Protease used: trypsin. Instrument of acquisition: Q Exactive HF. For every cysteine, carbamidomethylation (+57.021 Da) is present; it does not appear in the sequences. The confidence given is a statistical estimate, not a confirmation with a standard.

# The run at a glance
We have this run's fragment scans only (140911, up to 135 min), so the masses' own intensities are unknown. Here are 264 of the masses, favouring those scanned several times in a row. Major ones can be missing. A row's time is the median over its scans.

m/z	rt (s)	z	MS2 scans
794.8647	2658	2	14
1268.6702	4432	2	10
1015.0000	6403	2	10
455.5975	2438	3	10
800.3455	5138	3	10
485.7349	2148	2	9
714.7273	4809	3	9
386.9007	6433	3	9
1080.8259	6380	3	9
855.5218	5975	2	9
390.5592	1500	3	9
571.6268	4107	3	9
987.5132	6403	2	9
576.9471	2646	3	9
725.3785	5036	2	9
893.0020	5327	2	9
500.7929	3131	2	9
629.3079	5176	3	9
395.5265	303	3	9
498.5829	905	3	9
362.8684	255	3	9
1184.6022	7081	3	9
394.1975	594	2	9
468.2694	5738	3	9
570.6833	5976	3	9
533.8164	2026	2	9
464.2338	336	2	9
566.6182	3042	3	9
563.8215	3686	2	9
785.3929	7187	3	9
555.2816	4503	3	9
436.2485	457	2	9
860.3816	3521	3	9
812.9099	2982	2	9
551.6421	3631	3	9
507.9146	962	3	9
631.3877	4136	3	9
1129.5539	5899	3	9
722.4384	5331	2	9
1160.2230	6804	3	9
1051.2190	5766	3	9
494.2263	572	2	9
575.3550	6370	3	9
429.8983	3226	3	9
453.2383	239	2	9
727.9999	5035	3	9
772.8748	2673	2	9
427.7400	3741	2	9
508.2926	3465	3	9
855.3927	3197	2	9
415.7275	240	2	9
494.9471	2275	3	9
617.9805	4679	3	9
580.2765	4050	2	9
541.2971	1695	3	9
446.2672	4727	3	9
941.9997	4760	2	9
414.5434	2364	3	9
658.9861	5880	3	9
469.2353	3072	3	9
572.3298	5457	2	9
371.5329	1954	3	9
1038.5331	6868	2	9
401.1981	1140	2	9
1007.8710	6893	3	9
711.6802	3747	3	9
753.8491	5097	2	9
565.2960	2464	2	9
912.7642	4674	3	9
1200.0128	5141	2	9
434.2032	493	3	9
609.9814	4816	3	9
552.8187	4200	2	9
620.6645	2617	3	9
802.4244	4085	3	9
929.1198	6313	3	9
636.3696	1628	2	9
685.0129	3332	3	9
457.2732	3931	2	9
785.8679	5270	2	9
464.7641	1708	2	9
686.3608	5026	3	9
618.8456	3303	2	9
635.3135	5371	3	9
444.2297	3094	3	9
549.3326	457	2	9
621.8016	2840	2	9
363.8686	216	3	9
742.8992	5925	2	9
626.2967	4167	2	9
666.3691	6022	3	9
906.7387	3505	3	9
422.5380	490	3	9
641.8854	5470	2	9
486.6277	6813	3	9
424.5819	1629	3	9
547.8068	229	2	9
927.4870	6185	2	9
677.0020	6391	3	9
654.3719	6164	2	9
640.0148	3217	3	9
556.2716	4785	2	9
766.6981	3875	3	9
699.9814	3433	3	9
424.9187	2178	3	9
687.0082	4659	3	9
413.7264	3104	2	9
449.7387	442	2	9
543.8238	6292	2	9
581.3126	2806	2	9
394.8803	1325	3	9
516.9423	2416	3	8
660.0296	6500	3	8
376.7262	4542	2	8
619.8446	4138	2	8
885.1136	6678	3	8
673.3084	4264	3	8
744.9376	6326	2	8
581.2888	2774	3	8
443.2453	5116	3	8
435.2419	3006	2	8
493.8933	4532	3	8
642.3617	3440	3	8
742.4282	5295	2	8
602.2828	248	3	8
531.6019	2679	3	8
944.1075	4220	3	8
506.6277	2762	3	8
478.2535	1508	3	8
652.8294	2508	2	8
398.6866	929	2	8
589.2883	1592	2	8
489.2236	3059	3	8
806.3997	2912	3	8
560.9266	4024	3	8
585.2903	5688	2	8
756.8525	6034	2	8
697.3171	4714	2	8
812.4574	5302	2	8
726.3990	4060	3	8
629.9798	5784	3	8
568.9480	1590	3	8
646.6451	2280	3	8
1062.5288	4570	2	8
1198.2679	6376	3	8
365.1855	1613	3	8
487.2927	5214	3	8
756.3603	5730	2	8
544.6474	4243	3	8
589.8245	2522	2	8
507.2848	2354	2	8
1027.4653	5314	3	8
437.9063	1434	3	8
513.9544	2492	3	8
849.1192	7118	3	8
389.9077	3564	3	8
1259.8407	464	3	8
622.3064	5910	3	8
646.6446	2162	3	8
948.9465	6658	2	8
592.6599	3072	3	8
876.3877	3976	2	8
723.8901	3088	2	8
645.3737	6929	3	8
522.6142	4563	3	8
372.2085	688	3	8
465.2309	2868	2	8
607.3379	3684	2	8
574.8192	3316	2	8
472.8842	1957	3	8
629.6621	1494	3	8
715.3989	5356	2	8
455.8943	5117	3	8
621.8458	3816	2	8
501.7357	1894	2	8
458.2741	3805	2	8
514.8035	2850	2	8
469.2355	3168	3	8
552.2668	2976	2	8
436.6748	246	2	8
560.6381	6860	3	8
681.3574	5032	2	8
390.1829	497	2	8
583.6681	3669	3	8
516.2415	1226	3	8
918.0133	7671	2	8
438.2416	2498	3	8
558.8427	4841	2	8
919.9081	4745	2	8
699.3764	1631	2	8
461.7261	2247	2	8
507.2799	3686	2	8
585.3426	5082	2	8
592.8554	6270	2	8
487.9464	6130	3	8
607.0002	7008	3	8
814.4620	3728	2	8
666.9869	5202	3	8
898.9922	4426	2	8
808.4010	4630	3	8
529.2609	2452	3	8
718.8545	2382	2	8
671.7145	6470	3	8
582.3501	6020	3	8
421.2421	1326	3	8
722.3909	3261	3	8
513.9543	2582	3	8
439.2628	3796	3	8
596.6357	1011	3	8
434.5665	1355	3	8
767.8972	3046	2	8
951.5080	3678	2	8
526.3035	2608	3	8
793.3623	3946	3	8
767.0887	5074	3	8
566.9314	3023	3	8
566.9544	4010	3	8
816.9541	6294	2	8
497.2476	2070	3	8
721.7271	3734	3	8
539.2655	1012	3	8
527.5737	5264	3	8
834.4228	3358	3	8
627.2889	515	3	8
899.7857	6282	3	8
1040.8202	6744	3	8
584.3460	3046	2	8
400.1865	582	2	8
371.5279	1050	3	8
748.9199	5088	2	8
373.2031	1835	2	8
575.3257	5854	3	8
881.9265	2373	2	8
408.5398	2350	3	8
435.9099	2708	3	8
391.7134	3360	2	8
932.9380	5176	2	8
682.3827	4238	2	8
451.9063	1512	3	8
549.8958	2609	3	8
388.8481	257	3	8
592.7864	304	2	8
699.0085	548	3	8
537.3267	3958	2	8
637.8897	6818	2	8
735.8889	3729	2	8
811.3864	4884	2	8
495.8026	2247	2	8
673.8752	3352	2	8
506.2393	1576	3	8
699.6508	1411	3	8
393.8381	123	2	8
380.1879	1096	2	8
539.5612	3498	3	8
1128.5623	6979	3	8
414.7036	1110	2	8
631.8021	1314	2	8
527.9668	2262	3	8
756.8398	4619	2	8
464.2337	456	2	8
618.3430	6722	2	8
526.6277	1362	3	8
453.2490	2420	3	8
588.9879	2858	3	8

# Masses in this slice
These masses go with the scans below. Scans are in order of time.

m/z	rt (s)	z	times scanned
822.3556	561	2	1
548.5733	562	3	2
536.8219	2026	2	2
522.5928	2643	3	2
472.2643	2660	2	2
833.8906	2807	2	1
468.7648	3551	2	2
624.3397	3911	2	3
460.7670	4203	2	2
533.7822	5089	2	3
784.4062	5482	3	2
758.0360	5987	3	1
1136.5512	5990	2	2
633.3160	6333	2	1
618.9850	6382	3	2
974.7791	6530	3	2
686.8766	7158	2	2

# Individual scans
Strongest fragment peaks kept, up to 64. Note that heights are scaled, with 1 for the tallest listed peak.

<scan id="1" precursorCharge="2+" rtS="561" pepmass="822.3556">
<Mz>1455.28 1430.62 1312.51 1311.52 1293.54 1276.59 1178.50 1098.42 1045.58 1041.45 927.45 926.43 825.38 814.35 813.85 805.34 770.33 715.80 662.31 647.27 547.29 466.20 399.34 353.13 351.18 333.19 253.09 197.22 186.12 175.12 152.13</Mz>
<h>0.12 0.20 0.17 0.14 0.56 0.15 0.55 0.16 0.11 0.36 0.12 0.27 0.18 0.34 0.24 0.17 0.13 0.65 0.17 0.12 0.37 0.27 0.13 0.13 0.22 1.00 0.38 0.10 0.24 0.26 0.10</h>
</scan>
Proposed sequence: NVHDHDTYDVDGTR
Assignment confidence: 0.99
Peak identities: 333.19 = y3 | 715.80 = y12++ | 1293.54 = y11 | 1178.50 = y10 | 253.09 = internal-HD | 547.29 = y5 | 1041.45 = y9 | 814.35 = precursor-NH3++ 13C | 466.20 = b4 | 926.43 = y8 | 175.12 = y1 | 186.12 = a2 | 813.85 = precursor-NH3++ | 351.18 = b3 | 1430.62 = y12 | 825.38 = y7 | 1312.51 = b11 13C | 662.31 = y6 | 1311.52 = b11 | 647.27 = y11++

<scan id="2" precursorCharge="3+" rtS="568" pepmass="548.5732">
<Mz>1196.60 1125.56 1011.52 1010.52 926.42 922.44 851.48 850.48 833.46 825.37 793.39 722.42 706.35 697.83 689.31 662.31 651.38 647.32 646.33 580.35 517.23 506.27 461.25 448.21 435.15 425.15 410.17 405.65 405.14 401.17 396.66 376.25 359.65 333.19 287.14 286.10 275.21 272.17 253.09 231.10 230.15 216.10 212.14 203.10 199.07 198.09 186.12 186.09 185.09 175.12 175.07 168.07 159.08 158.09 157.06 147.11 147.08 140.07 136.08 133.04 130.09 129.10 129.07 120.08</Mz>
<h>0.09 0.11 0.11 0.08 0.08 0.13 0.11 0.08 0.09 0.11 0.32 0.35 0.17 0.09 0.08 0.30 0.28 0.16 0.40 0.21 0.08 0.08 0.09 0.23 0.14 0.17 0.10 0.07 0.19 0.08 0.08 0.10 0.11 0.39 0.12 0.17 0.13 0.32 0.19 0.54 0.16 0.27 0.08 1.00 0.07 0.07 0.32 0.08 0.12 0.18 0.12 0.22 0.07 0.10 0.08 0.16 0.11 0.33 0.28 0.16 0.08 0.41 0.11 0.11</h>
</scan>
Same neutral mass as scan 1, in a different charge state and at about the same time. The peaks in common include scan 1's y1, y3, y6, y7 and y8.
Proposed sequence: NVHDHDTYDVDGTR
Assignment confidence: 0.90
Peak identities: 333.19 = y3 | 186.12 = a2 | 662.31 = y6 | 136.08 = imm(Y) | 216.10 = y4-NH3++ | 448.21 = y4 | 175.12 = y1 | 359.65 = b6++ | 825.37 = y7 | 410.17 = b7++ | 158.09 = y1-NH3 | 401.17 = b7-H2O++ | 926.42 = y8

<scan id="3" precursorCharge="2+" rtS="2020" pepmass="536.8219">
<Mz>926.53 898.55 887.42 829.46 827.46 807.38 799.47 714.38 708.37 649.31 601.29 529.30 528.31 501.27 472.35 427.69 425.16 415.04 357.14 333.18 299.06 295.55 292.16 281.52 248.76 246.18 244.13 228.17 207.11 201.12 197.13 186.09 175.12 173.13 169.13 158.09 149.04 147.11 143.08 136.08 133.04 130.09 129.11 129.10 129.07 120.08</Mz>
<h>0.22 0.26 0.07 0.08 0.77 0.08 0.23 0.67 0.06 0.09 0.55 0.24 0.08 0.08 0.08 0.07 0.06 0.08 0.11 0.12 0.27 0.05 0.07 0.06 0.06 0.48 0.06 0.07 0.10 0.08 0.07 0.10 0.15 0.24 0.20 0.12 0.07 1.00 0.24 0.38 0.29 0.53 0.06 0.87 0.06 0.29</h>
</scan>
Proposed sequence: unassigned

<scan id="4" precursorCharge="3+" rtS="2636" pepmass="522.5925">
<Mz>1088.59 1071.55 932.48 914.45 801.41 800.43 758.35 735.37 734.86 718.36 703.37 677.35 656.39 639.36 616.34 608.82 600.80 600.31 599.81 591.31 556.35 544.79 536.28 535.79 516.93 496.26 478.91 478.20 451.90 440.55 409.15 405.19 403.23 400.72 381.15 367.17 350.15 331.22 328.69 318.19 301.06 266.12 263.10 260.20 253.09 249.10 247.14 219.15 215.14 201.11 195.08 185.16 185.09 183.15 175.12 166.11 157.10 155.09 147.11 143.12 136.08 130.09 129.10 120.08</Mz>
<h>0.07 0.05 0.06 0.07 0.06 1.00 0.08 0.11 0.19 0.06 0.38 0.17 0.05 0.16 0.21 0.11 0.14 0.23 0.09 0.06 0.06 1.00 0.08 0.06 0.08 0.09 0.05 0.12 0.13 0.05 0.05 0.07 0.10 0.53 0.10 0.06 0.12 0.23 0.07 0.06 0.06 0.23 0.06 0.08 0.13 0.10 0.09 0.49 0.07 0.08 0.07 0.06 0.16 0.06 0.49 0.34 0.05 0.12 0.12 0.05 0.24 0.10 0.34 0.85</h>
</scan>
Proposed sequence: PDHQPMGFPLDRR
Assignment confidence: 0.99
Peak identities: 544.79 = y9++ | 120.08 = imm(F) | 175.12 = y1 | 166.11 = y2++ | 331.22 = y2 | 266.12 = internal-HQ | 600.31 = y10-NH3++ | 734.86 = y12++ | 677.35 = y11++ | 185.09 = a2 | 639.36 = y5-NH3 | 253.09 = internal-DH | 451.90 = y11+++ | 350.15 = b3 | 478.20 = b4 | 608.82 = y10++ | 381.15 = internal-DHQ | 496.26 = y8++ | 599.81 = y10-H2O++ | 516.93 = precursor-NH3+++ | 536.28 = y9-NH3++ | 328.69 = y5++ | 195.08 = b2-H2O | 1088.59 = y9 | 535.79 = y9-H2O++ | 1071.55 = y9-NH3 | 656.39 = y5

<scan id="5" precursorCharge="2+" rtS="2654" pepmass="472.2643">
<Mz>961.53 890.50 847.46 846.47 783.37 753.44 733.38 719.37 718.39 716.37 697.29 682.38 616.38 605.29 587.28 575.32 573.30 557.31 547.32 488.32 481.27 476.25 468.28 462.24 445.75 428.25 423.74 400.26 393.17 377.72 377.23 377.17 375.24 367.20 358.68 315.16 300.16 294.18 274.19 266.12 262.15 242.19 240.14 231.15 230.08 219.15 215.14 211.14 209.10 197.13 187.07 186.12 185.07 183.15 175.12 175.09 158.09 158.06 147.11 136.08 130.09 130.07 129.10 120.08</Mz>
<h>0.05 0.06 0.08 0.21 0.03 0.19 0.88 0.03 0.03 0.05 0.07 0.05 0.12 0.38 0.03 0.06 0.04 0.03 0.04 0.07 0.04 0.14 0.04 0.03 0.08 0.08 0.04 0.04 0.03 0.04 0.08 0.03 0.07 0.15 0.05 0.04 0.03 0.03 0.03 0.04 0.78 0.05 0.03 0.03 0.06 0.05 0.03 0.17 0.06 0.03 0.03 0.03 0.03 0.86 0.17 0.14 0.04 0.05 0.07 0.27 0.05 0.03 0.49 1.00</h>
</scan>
Proposed sequence: PIKEVDSR
Assignment confidence: 0.99
Peak identities: 733.38 = y6 | 183.15 = a2 | 262.15 = y2 | 605.29 = y5 | 846.47 = y7 | 175.12 = y1 | 211.14 = b2 | 367.20 = y6++ | 476.25 = y4 | 358.68 = y6-NH3++ | 682.38 = b6 | 242.19 = internal-IK | 423.74 = y7++ | 158.09 = y1-NH3 | 468.28 = b4 | 587.28 = y5-H2O

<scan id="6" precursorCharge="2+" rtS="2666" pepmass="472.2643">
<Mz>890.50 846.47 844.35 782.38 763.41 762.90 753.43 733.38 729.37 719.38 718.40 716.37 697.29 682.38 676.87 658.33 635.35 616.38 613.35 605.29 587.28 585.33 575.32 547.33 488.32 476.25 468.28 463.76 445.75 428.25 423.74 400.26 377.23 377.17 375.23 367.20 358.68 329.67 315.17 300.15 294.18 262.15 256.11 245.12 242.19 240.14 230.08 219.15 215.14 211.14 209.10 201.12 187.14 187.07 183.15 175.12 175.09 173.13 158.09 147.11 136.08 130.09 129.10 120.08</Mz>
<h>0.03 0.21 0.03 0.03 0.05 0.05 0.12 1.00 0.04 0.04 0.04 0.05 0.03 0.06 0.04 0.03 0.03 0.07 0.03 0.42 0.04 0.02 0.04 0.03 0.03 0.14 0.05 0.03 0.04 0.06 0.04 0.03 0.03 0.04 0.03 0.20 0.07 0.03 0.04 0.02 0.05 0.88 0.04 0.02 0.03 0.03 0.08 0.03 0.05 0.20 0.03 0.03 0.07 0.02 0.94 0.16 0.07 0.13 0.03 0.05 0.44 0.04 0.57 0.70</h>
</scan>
Same precursor as scan 5 and at about the same time. Recurring here: scan 5's y1, y2, y4, y5, y6, y6++, y7 and y7++.
Proposed sequence: PIKEVDSR
Assignment confidence: 0.99
Peak identities: 733.38 = y6 | 183.15 = a2 | 262.15 = y2 | 605.29 = y5 | 846.47 = y7 | 211.14 = b2 | 367.20 = y6++ | 175.12 = y1 | 476.25 = y4 | 358.68 = y6-NH3++ | 682.38 = b6 | 468.28 = b4 | 423.74 = y7++ | 587.28 = y5-H2O | 377.17 = y3 | 242.19 = internal-IK | 158.09 = y1-NH3 | 463.76 = precursor-NH3++ | 245.12 = y2-NH3

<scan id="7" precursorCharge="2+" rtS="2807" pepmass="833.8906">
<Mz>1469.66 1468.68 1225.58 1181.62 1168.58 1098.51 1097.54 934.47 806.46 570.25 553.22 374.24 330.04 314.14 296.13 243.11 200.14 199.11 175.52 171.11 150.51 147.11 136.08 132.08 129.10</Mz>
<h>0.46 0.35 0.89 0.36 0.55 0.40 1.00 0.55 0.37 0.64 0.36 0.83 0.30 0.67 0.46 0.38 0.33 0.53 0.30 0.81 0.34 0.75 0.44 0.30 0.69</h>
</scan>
Proposed sequence: PTDQGAYSCEAINIK
Assignment confidence: 0.99
Peak identities: 1097.54 = y9 | 1225.58 = y11 | 374.24 = y3 | 171.11 = a2 | 147.11 = y1 | 129.10 = y1-H2O | 314.14 = b3 | 570.25 = b6 | 934.47 = y8 | 1168.58 = y10 | 199.11 = b2 | 296.13 = b3-H2O | 136.08 = imm(Y) | 553.22 = b6-NH3 | 1468.68 = y13

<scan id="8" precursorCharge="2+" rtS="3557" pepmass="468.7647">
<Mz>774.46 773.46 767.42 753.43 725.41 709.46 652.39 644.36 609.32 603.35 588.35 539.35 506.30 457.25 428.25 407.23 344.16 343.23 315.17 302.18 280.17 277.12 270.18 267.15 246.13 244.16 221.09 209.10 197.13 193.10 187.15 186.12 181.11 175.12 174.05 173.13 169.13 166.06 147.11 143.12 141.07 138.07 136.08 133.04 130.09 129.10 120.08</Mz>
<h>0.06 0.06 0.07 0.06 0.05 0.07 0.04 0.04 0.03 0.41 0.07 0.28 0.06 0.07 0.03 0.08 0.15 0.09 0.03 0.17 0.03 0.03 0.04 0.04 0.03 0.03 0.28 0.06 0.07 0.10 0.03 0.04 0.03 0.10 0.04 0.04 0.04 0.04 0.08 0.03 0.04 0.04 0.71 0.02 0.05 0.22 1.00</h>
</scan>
Proposed sequence: YGLPVM(+15.99)LK
Assignment confidence: 0.95
Peak identities: 136.08 = imm(Y) | 603.35 = y5 | 539.35 = y5-CH4SO | 221.09 = b2 | 129.10 = y1-H2O | 302.18 = y5++ | 344.16 = internal-PVM(+15.99) | 193.10 = a2 | 343.23 = y3-CH4SO | 147.11 = y1 | 407.23 = y3 | 709.46 = y7-CH4SO | 457.25 = internal-LPVM(+15.99) | 773.46 = y7 | 506.30 = y4 | 130.09 = y1-NH3 | 270.18 = y5-CH4SO++

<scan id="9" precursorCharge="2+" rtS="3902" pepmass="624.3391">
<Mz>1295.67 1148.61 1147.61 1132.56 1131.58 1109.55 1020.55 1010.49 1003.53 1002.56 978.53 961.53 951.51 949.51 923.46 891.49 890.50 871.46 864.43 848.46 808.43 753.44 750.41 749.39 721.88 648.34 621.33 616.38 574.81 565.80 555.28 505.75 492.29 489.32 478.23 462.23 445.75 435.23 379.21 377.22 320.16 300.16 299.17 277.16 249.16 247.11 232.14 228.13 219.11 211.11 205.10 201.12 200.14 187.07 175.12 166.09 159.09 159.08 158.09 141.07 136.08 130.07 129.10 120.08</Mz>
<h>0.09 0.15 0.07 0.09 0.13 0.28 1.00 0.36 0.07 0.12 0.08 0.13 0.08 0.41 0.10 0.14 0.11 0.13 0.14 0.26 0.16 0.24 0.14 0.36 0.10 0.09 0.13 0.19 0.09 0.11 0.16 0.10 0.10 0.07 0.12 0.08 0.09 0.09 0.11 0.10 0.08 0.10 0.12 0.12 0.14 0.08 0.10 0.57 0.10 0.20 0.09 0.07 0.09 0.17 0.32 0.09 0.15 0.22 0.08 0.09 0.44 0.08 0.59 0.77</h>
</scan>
Proposed sequence: VQATVQEIFGR
Assignment confidence: 0.99
Peak identities: 1020.55 = y9 | 120.08 = imm(F) | 228.13 = b2 | 949.51 = y8 | 749.39 = y6 | 175.12 = y1 | 848.46 = y7 | 211.11 = b2-NH3 | 1148.61 = y10 | 621.33 = y5 | 1131.58 = y10-NH3 | 299.17 = b3 | 565.80 = y10-H2O++ | 379.21 = y3 | 492.29 = y4 | 232.14 = y2 | 205.10 = internal-FG | 200.14 = a2 | 574.81 = y10++ | 158.09 = y1-NH3 | 1003.53 = y9-NH3 | 201.12 = internal-TV
Another precursor seems to contribute: KGELFFWAHHQLTVR (3+), giving 616.38 = y5 | 753.44 = y6 | 890.50 = y7 | 961.53 = y8 | 1147.61 = y9

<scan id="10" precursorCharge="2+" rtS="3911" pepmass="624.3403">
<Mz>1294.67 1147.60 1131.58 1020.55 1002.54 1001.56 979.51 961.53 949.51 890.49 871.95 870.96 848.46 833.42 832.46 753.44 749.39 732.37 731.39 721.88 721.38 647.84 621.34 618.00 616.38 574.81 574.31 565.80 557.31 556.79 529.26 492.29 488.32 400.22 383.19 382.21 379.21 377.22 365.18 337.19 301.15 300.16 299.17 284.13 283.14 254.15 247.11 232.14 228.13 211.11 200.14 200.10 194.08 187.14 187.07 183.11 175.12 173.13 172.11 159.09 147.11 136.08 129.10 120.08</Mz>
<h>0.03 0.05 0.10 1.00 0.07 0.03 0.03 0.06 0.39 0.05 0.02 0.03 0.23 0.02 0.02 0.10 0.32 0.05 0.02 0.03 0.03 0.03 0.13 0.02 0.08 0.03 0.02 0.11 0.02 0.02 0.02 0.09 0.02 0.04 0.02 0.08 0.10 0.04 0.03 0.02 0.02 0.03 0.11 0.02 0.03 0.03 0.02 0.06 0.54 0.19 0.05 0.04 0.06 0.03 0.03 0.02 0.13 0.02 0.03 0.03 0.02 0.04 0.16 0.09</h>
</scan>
The same precursor as scan 9 and at about the same time. Recurring here: that scan's y3, y4, y5, y6, y7, y8, y9 and y10++.
Proposed sequence: VQATVQEIFGR
Assignment confidence: 0.99
Peak identities: 1020.55 = y9 | 228.13 = b2 | 949.51 = y8 | 749.39 = y6 | 848.46 = y7 | 211.11 = b2-NH3 | 621.34 = y5 | 175.12 = y1 | 565.80 = y10-H2O++ | 299.17 = b3 | 1131.58 = y10-NH3 | 379.21 = y3 | 120.08 = imm(F) | 492.29 = y4 | 382.21 = b4-H2O | 1002.54 = y9-H2O | 232.14 = y2 | 732.37 = y6-NH3 | 200.14 = a2 | 200.10 = internal-QA | 400.22 = b4 | 574.81 = y10++ | 172.11 = internal-QA-CO | 283.14 = internal-QAT-H2O | 383.19 = b4-NH3 | 731.39 = y6-H2O | 301.15 = internal-QAT
Another precursor seems to contribute: KGELFFWAHHQLTVR (3+), giving 488.32 = y4 | 616.38 = y5 | 753.44 = y6 | 890.49 = y7 | 961.53 = y8 | 979.51 = b8 | 1294.67 = y10

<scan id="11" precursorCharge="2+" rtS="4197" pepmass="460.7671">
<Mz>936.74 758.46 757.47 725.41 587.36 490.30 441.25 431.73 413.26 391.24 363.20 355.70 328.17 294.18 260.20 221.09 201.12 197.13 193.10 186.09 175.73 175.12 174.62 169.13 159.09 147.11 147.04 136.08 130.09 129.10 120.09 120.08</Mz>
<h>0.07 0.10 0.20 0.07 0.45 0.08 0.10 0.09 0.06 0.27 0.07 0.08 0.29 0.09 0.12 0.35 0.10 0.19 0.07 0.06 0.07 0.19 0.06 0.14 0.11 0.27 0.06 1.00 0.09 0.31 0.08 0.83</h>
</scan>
Relative to scan 8, the neutral mass is about 16.00 Da lighter. Shared peaks include that scan's b2 and y1. Moved by the same mass, divided by the ion's charge: scan 8's y3 to 391.24, y4 to 490.30, y5 to 587.36, y5++ to 294.18, y7 to 757.47.
Proposed sequence: YGLPVMLK
Assignment confidence: 0.99
Peak identities: 136.08 = imm(Y) | 587.36 = y5 | 221.09 = b2 | 129.10 = y1-H2O | 328.17 = internal-PVM | 147.11 = y1 | 391.24 = y3 | 757.47 = y7 | 197.13 = internal-PV | 169.13 = internal-PV-CO | 260.20 = y2 | 441.25 = internal-LPVM | 130.09 = y1-NH3 | 294.18 = y5++ | 490.30 = y4 | 193.10 = a2

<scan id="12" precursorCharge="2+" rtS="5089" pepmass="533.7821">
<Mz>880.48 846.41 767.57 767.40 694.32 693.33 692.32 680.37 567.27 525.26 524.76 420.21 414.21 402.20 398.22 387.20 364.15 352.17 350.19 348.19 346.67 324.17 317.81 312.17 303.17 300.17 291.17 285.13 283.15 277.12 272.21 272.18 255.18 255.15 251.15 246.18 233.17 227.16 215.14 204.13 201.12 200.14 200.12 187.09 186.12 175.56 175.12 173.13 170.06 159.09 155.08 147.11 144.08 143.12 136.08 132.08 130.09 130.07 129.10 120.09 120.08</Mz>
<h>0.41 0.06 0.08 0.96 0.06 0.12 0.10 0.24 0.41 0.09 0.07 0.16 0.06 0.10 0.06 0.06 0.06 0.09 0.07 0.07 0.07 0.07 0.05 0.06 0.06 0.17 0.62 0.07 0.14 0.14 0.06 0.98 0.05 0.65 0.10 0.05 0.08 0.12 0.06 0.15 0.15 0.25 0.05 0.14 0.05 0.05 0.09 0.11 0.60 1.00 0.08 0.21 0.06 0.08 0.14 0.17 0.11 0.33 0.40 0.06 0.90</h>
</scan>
Proposed sequence: WLSIFESGK
Assignment confidence: 0.99
Peak identities: 159.09 = imm(W) | 272.18 = a2 | 767.40 = y7 | 120.08 = imm(F) | 291.17 = y3 | 567.27 = y5 | 880.48 = y8 | 129.10 = y1-H2O | 680.37 = y6 | 147.11 = y1 | 300.17 = b2 | 420.21 = y4 | 201.12 = internal-LS | 204.13 = y2 | 277.12 = internal-FE | 173.13 = internal-LS-CO | 130.09 = y1-NH3 | 402.20 = y4-H2O | 348.19 = internal-SIF | 364.15 = internal-FES | 387.20 = b3 | 186.12 = y2-H2O

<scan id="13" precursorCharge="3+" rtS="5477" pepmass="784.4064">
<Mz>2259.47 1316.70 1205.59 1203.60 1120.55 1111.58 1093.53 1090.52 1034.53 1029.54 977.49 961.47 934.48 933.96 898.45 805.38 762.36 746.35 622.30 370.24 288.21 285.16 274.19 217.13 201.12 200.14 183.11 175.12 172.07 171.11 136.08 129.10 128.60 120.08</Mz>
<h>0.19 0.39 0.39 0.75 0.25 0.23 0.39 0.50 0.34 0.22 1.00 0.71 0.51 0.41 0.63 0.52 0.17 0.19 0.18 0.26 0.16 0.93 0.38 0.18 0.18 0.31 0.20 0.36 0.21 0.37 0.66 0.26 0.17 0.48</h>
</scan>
Proposed sequence: IGNLSAGPTSHLLEGVTWDEVR
Assignment confidence: 0.99
Peak identities: 977.49 = y18++ | 285.16 = b3 | 1203.60 = y10 | 961.47 = y8 | 898.45 = b10 | 805.38 = y6 | 1090.52 = y9 | 933.96 = y17++ | 1316.70 = y11 | 274.19 = y2 | 171.11 = b2 | 175.12 = y1 | 172.07 = internal-GN | 183.11 = internal-LS-H2O | 201.12 = internal-LS

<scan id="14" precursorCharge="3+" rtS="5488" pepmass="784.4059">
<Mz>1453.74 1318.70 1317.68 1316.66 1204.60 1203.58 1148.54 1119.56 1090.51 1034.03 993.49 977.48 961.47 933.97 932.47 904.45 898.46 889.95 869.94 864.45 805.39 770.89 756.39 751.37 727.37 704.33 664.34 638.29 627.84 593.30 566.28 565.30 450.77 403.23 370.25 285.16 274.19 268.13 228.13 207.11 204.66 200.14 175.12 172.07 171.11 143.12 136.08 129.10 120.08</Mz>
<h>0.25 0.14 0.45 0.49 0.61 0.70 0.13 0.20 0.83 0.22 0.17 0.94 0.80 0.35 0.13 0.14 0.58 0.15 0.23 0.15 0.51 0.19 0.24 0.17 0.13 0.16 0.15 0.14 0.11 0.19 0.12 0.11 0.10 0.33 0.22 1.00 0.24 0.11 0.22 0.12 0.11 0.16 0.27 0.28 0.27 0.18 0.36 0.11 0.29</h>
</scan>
The same precursor as scan 13 and at about the same time. Recurring here: scan 13's y1, y2, y6, y8, y9, y10, y17++ and y18++.
Proposed sequence: IGNLSAGPTSHLLEGVTWDEVR
Assignment confidence: 0.99
Peak identities: 285.16 = b3 | 977.48 = y18++ | 1090.51 = y9 | 961.47 = y8 | 1203.58 = y10 | 898.46 = b10 | 805.39 = y6 | 1316.66 = y11 | 933.97 = y17++ | 403.23 = y3 | 172.07 = internal-GN | 171.11 = b2 | 175.12 = y1 | 1453.74 = y12 | 274.19 = y2 | 869.94 = y15++ | 228.13 = internal-NL | 1034.03 = y19++ | 1119.56 = y21++ | 593.30 = y10-H2O++ | 770.89 = y13++ | 143.12 = a2 | 704.33 = y5 | 200.14 = internal-NL-CO | 889.95 = y16-NH3++ | 904.45 = y7 | 727.37 = y12++ | 566.28 = b12-NH3++ | 268.13 = b3-NH3

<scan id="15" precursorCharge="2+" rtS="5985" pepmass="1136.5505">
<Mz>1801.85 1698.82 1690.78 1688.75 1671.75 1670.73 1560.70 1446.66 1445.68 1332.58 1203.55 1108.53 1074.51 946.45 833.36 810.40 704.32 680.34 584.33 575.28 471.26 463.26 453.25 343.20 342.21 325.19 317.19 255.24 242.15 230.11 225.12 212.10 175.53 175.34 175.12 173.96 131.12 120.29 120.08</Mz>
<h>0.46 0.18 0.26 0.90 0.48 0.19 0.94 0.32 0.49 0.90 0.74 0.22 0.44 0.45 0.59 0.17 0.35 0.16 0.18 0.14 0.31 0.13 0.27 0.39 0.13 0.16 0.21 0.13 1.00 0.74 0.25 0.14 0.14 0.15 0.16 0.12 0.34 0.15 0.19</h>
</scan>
Proposed sequence: LQTQIQDLEEQLEEEEAAR
Assignment confidence: 0.99
Peak identities: 242.15 = b2 | 1560.70 = y13 | 1332.58 = y11 | 1688.75 = y14 | 230.11 = internal-QT | 1203.55 = y10 | 833.36 = y7 | 1445.68 = y12 | 1671.75 = y14-NH3 | 1801.85 = y15 | 946.45 = y8 | 1074.51 = y9 | 343.20 = b3 | 704.32 = y6 | 471.26 = b4 | 453.25 = b4-H2O | 225.12 = b2-NH3 | 317.19 = y3 | 1670.73 = y14-H2O | 810.40 = b7-NH3 | 175.12 = y1 | 325.19 = b3-H2O | 212.10 = internal-QT-H2O | 575.28 = y5

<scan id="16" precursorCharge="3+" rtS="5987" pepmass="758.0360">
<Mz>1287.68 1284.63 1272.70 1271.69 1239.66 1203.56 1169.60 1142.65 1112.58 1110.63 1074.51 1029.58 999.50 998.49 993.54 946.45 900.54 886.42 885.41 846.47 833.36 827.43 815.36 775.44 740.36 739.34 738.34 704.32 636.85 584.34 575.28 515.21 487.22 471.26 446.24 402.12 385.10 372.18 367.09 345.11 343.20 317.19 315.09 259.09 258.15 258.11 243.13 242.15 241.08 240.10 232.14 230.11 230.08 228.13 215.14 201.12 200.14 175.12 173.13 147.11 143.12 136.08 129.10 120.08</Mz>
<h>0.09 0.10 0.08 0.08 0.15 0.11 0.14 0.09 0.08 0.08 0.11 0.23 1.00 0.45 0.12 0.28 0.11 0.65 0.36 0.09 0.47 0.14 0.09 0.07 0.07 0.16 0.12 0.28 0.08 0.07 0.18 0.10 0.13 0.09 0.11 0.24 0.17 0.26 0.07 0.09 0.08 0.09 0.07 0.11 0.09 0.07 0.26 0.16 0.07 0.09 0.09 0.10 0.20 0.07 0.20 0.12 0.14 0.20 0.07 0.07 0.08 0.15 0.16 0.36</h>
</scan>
The same neutral mass as scan 15, at another charge and at about the same time. The peaks in common include that scan's y1, y3, y5, y6, y7, y8, y9 and y10.
Proposed sequence: LQTQIQDLEEQLEEEEAAR
Assignment confidence: 0.99
Peak identities: 833.36 = y7 | 946.45 = y8 | 704.32 = y6 | 372.18 = internal-LEE | 175.12 = y1 | 575.28 = y5 | 242.15 = b2 | 827.43 = b7 | 446.24 = y4 | 1074.51 = y9 | 1203.56 = y10 | 317.19 = y3 | 471.26 = b4 | 815.36 = y7-H2O | 343.20 = b3 | 584.34 = b5

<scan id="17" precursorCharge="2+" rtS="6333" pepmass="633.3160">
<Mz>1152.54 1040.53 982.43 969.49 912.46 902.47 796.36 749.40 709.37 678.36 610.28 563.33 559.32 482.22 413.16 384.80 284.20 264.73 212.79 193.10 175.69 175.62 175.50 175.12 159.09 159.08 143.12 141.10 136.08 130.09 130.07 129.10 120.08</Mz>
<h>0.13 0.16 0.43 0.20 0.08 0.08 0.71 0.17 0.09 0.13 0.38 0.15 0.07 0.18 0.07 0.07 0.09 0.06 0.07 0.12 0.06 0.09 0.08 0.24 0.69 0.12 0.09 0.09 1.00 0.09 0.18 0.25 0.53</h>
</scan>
Proposed sequence: LGLWWQCFR
Assignment confidence: 0.99
Peak identities: 796.36 = y5 | 159.09 = imm(W) | 120.08 = imm(F) | 982.43 = y6 | 610.28 = y4 | 175.12 = y1 | 482.22 = y3 | 1152.54 = y8 | 143.12 = a2 | 284.20 = b3

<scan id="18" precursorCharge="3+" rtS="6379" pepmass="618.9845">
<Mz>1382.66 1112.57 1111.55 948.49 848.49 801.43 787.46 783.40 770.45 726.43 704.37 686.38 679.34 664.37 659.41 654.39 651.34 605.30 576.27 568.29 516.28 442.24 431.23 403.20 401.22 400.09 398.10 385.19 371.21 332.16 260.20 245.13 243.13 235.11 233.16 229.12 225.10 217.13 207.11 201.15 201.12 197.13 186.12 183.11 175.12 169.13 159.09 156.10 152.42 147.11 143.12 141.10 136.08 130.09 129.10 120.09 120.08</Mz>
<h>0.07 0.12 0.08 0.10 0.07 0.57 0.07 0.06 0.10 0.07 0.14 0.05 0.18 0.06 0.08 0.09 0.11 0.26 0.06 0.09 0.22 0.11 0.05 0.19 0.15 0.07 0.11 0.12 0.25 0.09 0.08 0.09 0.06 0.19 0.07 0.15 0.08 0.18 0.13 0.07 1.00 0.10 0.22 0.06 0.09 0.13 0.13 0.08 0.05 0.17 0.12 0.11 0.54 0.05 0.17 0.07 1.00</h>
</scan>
Proposed sequence: DIPFSAIYFPVYAHSK
Assignment confidence: 0.99
Peak identities: 120.08 = imm(F) | 201.12 = a2 | 801.43 = y7 | 136.08 = imm(Y) | 605.30 = y5 | 371.21 = y3 | 516.28 = internal-PFSAI | 403.20 = internal-PFSA | 235.11 = internal-FS | 679.34 = internal-PFSAIY | 217.13 = internal-PF-CO | 147.11 = y1 | 129.10 = y1-H2O | 229.12 = b2 | 401.22 = y7++ | 704.37 = y6 | 207.11 = internal-FS-CO | 169.13 = internal-PV-CO | 442.24 = y4 | 197.13 = internal-PV | 948.49 = y8 | 245.13 = internal-PF | 568.29 = internal-PVYAH | 332.16 = internal-PFS | 1111.55 = y9 | 225.10 = internal-HS | 783.40 = y7-H2O | 686.38 = y6-H2O | 431.23 = internal-PVYA | 130.09 = y1-NH3

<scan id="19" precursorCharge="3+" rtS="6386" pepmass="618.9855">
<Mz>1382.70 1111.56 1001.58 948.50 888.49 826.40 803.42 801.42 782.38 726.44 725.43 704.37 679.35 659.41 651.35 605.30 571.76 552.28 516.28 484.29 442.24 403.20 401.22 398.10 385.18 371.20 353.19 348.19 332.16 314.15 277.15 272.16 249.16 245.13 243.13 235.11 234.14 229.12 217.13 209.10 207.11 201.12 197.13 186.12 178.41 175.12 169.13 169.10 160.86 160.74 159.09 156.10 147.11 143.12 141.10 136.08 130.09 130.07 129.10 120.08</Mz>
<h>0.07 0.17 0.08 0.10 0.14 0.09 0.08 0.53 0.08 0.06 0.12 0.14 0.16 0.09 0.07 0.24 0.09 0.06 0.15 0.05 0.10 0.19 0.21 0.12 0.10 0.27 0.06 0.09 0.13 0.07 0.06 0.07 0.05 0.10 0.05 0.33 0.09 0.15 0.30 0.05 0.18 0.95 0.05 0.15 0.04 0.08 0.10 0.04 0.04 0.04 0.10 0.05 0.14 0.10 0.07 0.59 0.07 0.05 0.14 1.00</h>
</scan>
The same precursor as scan 18 and at about the same time. Shared peaks include scan 18's y3, y4, y5, y6, y7, y7++, y8 and y9.
Proposed sequence: DIPFSAIYFPVYAHSK
Assignment confidence: 0.99
Peak identities: 120.08 = imm(F) | 201.12 = a2 | 136.08 = imm(Y) | 801.42 = y7 | 235.11 = internal-FS | 217.13 = internal-PF-CO | 371.20 = y3 | 605.30 = y5 | 401.22 = y7++ | 403.20 = internal-PFSA | 207.11 = internal-FS-CO | 1111.56 = y9 | 679.35 = internal-PFSAIY | 229.12 = b2 | 516.28 = internal-PFSAI | 704.37 = y6 | 129.10 = y1-H2O | 147.11 = y1 | 332.16 = internal-PFS | 442.24 = y4 | 948.50 = y8 | 245.13 = internal-PF | 169.13 = internal-PV-CO | 348.19 = internal-AIY | 234.14 = y2 | 1382.70 = y12 | 130.09 = y1-NH3 | 314.15 = internal-PFS-H2O | 353.19 = y3-H2O | 277.15 = internal-IY | 197.13 = internal-PV | 249.16 = internal-IY-CO | 209.10 = internal-AH

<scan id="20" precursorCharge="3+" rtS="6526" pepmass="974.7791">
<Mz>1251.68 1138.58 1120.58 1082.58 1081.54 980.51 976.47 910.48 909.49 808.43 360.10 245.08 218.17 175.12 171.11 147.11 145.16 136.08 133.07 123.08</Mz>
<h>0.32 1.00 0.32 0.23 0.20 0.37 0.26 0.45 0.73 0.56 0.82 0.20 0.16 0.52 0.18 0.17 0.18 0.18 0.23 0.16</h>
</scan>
Proposed sequence: DEDIGQYQCFATNELGTATSNSVFVR
Assignment confidence: 0.90
Peak identities: 1138.58 = y11 | 360.10 = b3 | 909.49 = y8 | 808.43 = y7 | 175.12 = y1 | 980.51 = y9 | 1120.58 = y11-H2O | 1251.68 = y12 | 245.08 = b2 | 171.11 = internal-IG | 136.08 = imm(Y)

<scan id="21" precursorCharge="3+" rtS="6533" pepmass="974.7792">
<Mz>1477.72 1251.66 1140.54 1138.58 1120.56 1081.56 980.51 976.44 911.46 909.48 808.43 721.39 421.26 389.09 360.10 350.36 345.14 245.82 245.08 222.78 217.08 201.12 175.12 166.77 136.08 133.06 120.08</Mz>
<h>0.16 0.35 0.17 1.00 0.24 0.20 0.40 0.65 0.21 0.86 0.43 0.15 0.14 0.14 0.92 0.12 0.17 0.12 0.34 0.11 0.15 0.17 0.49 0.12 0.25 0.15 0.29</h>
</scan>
The same precursor as scan 20 and at about the same time. Recurring here: that scan's b2, b3, y1, y7, y8, y9, y11 and y12.
Proposed sequence: DEDIGQYQCFATNELGTATSNSVFVR
Assignment confidence: 0.90
Peak identities: 1138.58 = y11 | 360.10 = b3 | 909.48 = y8 | 175.12 = y1 | 808.43 = y7 | 980.51 = y9 | 1251.66 = y12 | 245.08 = b2 | 120.08 = imm(F) | 136.08 = imm(Y) | 1120.56 = y11-H2O | 1081.56 = y10 | 1477.72 = y14-NH3 | 217.08 = a2 | 721.39 = y6 | 421.26 = y3

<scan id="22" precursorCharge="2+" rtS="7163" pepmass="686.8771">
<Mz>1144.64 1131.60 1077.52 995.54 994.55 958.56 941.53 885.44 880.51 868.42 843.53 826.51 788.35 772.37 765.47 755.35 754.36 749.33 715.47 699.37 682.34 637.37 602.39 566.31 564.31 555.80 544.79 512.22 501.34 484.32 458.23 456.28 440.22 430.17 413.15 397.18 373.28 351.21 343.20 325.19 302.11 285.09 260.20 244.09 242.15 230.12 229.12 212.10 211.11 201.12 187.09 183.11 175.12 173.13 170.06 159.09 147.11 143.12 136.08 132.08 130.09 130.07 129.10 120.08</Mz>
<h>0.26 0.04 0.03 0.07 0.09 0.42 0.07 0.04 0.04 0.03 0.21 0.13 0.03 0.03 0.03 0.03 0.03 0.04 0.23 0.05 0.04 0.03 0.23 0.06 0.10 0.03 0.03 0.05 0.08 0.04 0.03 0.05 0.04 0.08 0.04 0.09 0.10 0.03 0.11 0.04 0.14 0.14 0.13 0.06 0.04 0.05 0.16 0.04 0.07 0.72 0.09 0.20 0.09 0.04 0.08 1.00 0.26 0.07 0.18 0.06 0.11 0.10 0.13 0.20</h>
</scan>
Proposed sequence: EVWDQLTQLLK
Assignment confidence: 0.99
Peak identities: 159.09 = imm(W) | 201.12 = a2 | 958.56 = y8 | 1144.64 = y9 | 147.11 = y1 | 602.39 = y5 | 715.47 = y6 | 843.53 = y7 | 229.12 = b2 | 302.11 = internal-WD | 129.10 = y1-H2O | 260.20 = y2 | 826.51 = y7-NH3 | 343.20 = internal-QLT | 130.09 = y1-NH3 | 564.31 = y9-NH3++ | 373.28 = y3 | 397.18 = b3-H2O | 501.34 = y4 | 430.17 = internal-WDQ | 211.11 = b2-H2O | 941.53 = y8-NH3 | 244.09 = internal-DQ | 456.28 = internal-LTQL | 230.12 = internal-TQ | 512.22 = b4-H2O | 484.32 = y4-NH3 | 212.10 = internal-TQ-H2O | 325.19 = internal-QLT-H2O | 242.15 = internal-QL | 458.23 = internal-DQLT

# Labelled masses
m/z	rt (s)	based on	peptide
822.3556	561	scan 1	NVHDHDTYDVDGTR
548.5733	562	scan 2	NVHDHDTYDVDGTR
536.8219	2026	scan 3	unknown
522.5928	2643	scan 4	PDHQPMGFPLDRR
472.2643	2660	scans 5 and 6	PIKEVDSR
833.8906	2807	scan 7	PTDQGAYSCEAINIK
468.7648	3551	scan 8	YGLPVM(+15.99)LK
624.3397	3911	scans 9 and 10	VQATVQEIFGR
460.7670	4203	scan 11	YGLPVMLK
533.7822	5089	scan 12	WLSIFESGK
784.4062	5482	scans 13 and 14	IGNLSAGPTSHLLEGVTWDEVR
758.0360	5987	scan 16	LQTQIQDLEEQLEEEEAAR
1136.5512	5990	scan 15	LQTQIQDLEEQLEEEEAAR
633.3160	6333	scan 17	LGLWWQCFR
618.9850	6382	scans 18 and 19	DIPFSAIYFPVYAHSK
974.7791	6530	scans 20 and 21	DEDIGQYQCFATNELGTATSNSVFVR
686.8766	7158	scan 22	EVWDQLTQLLK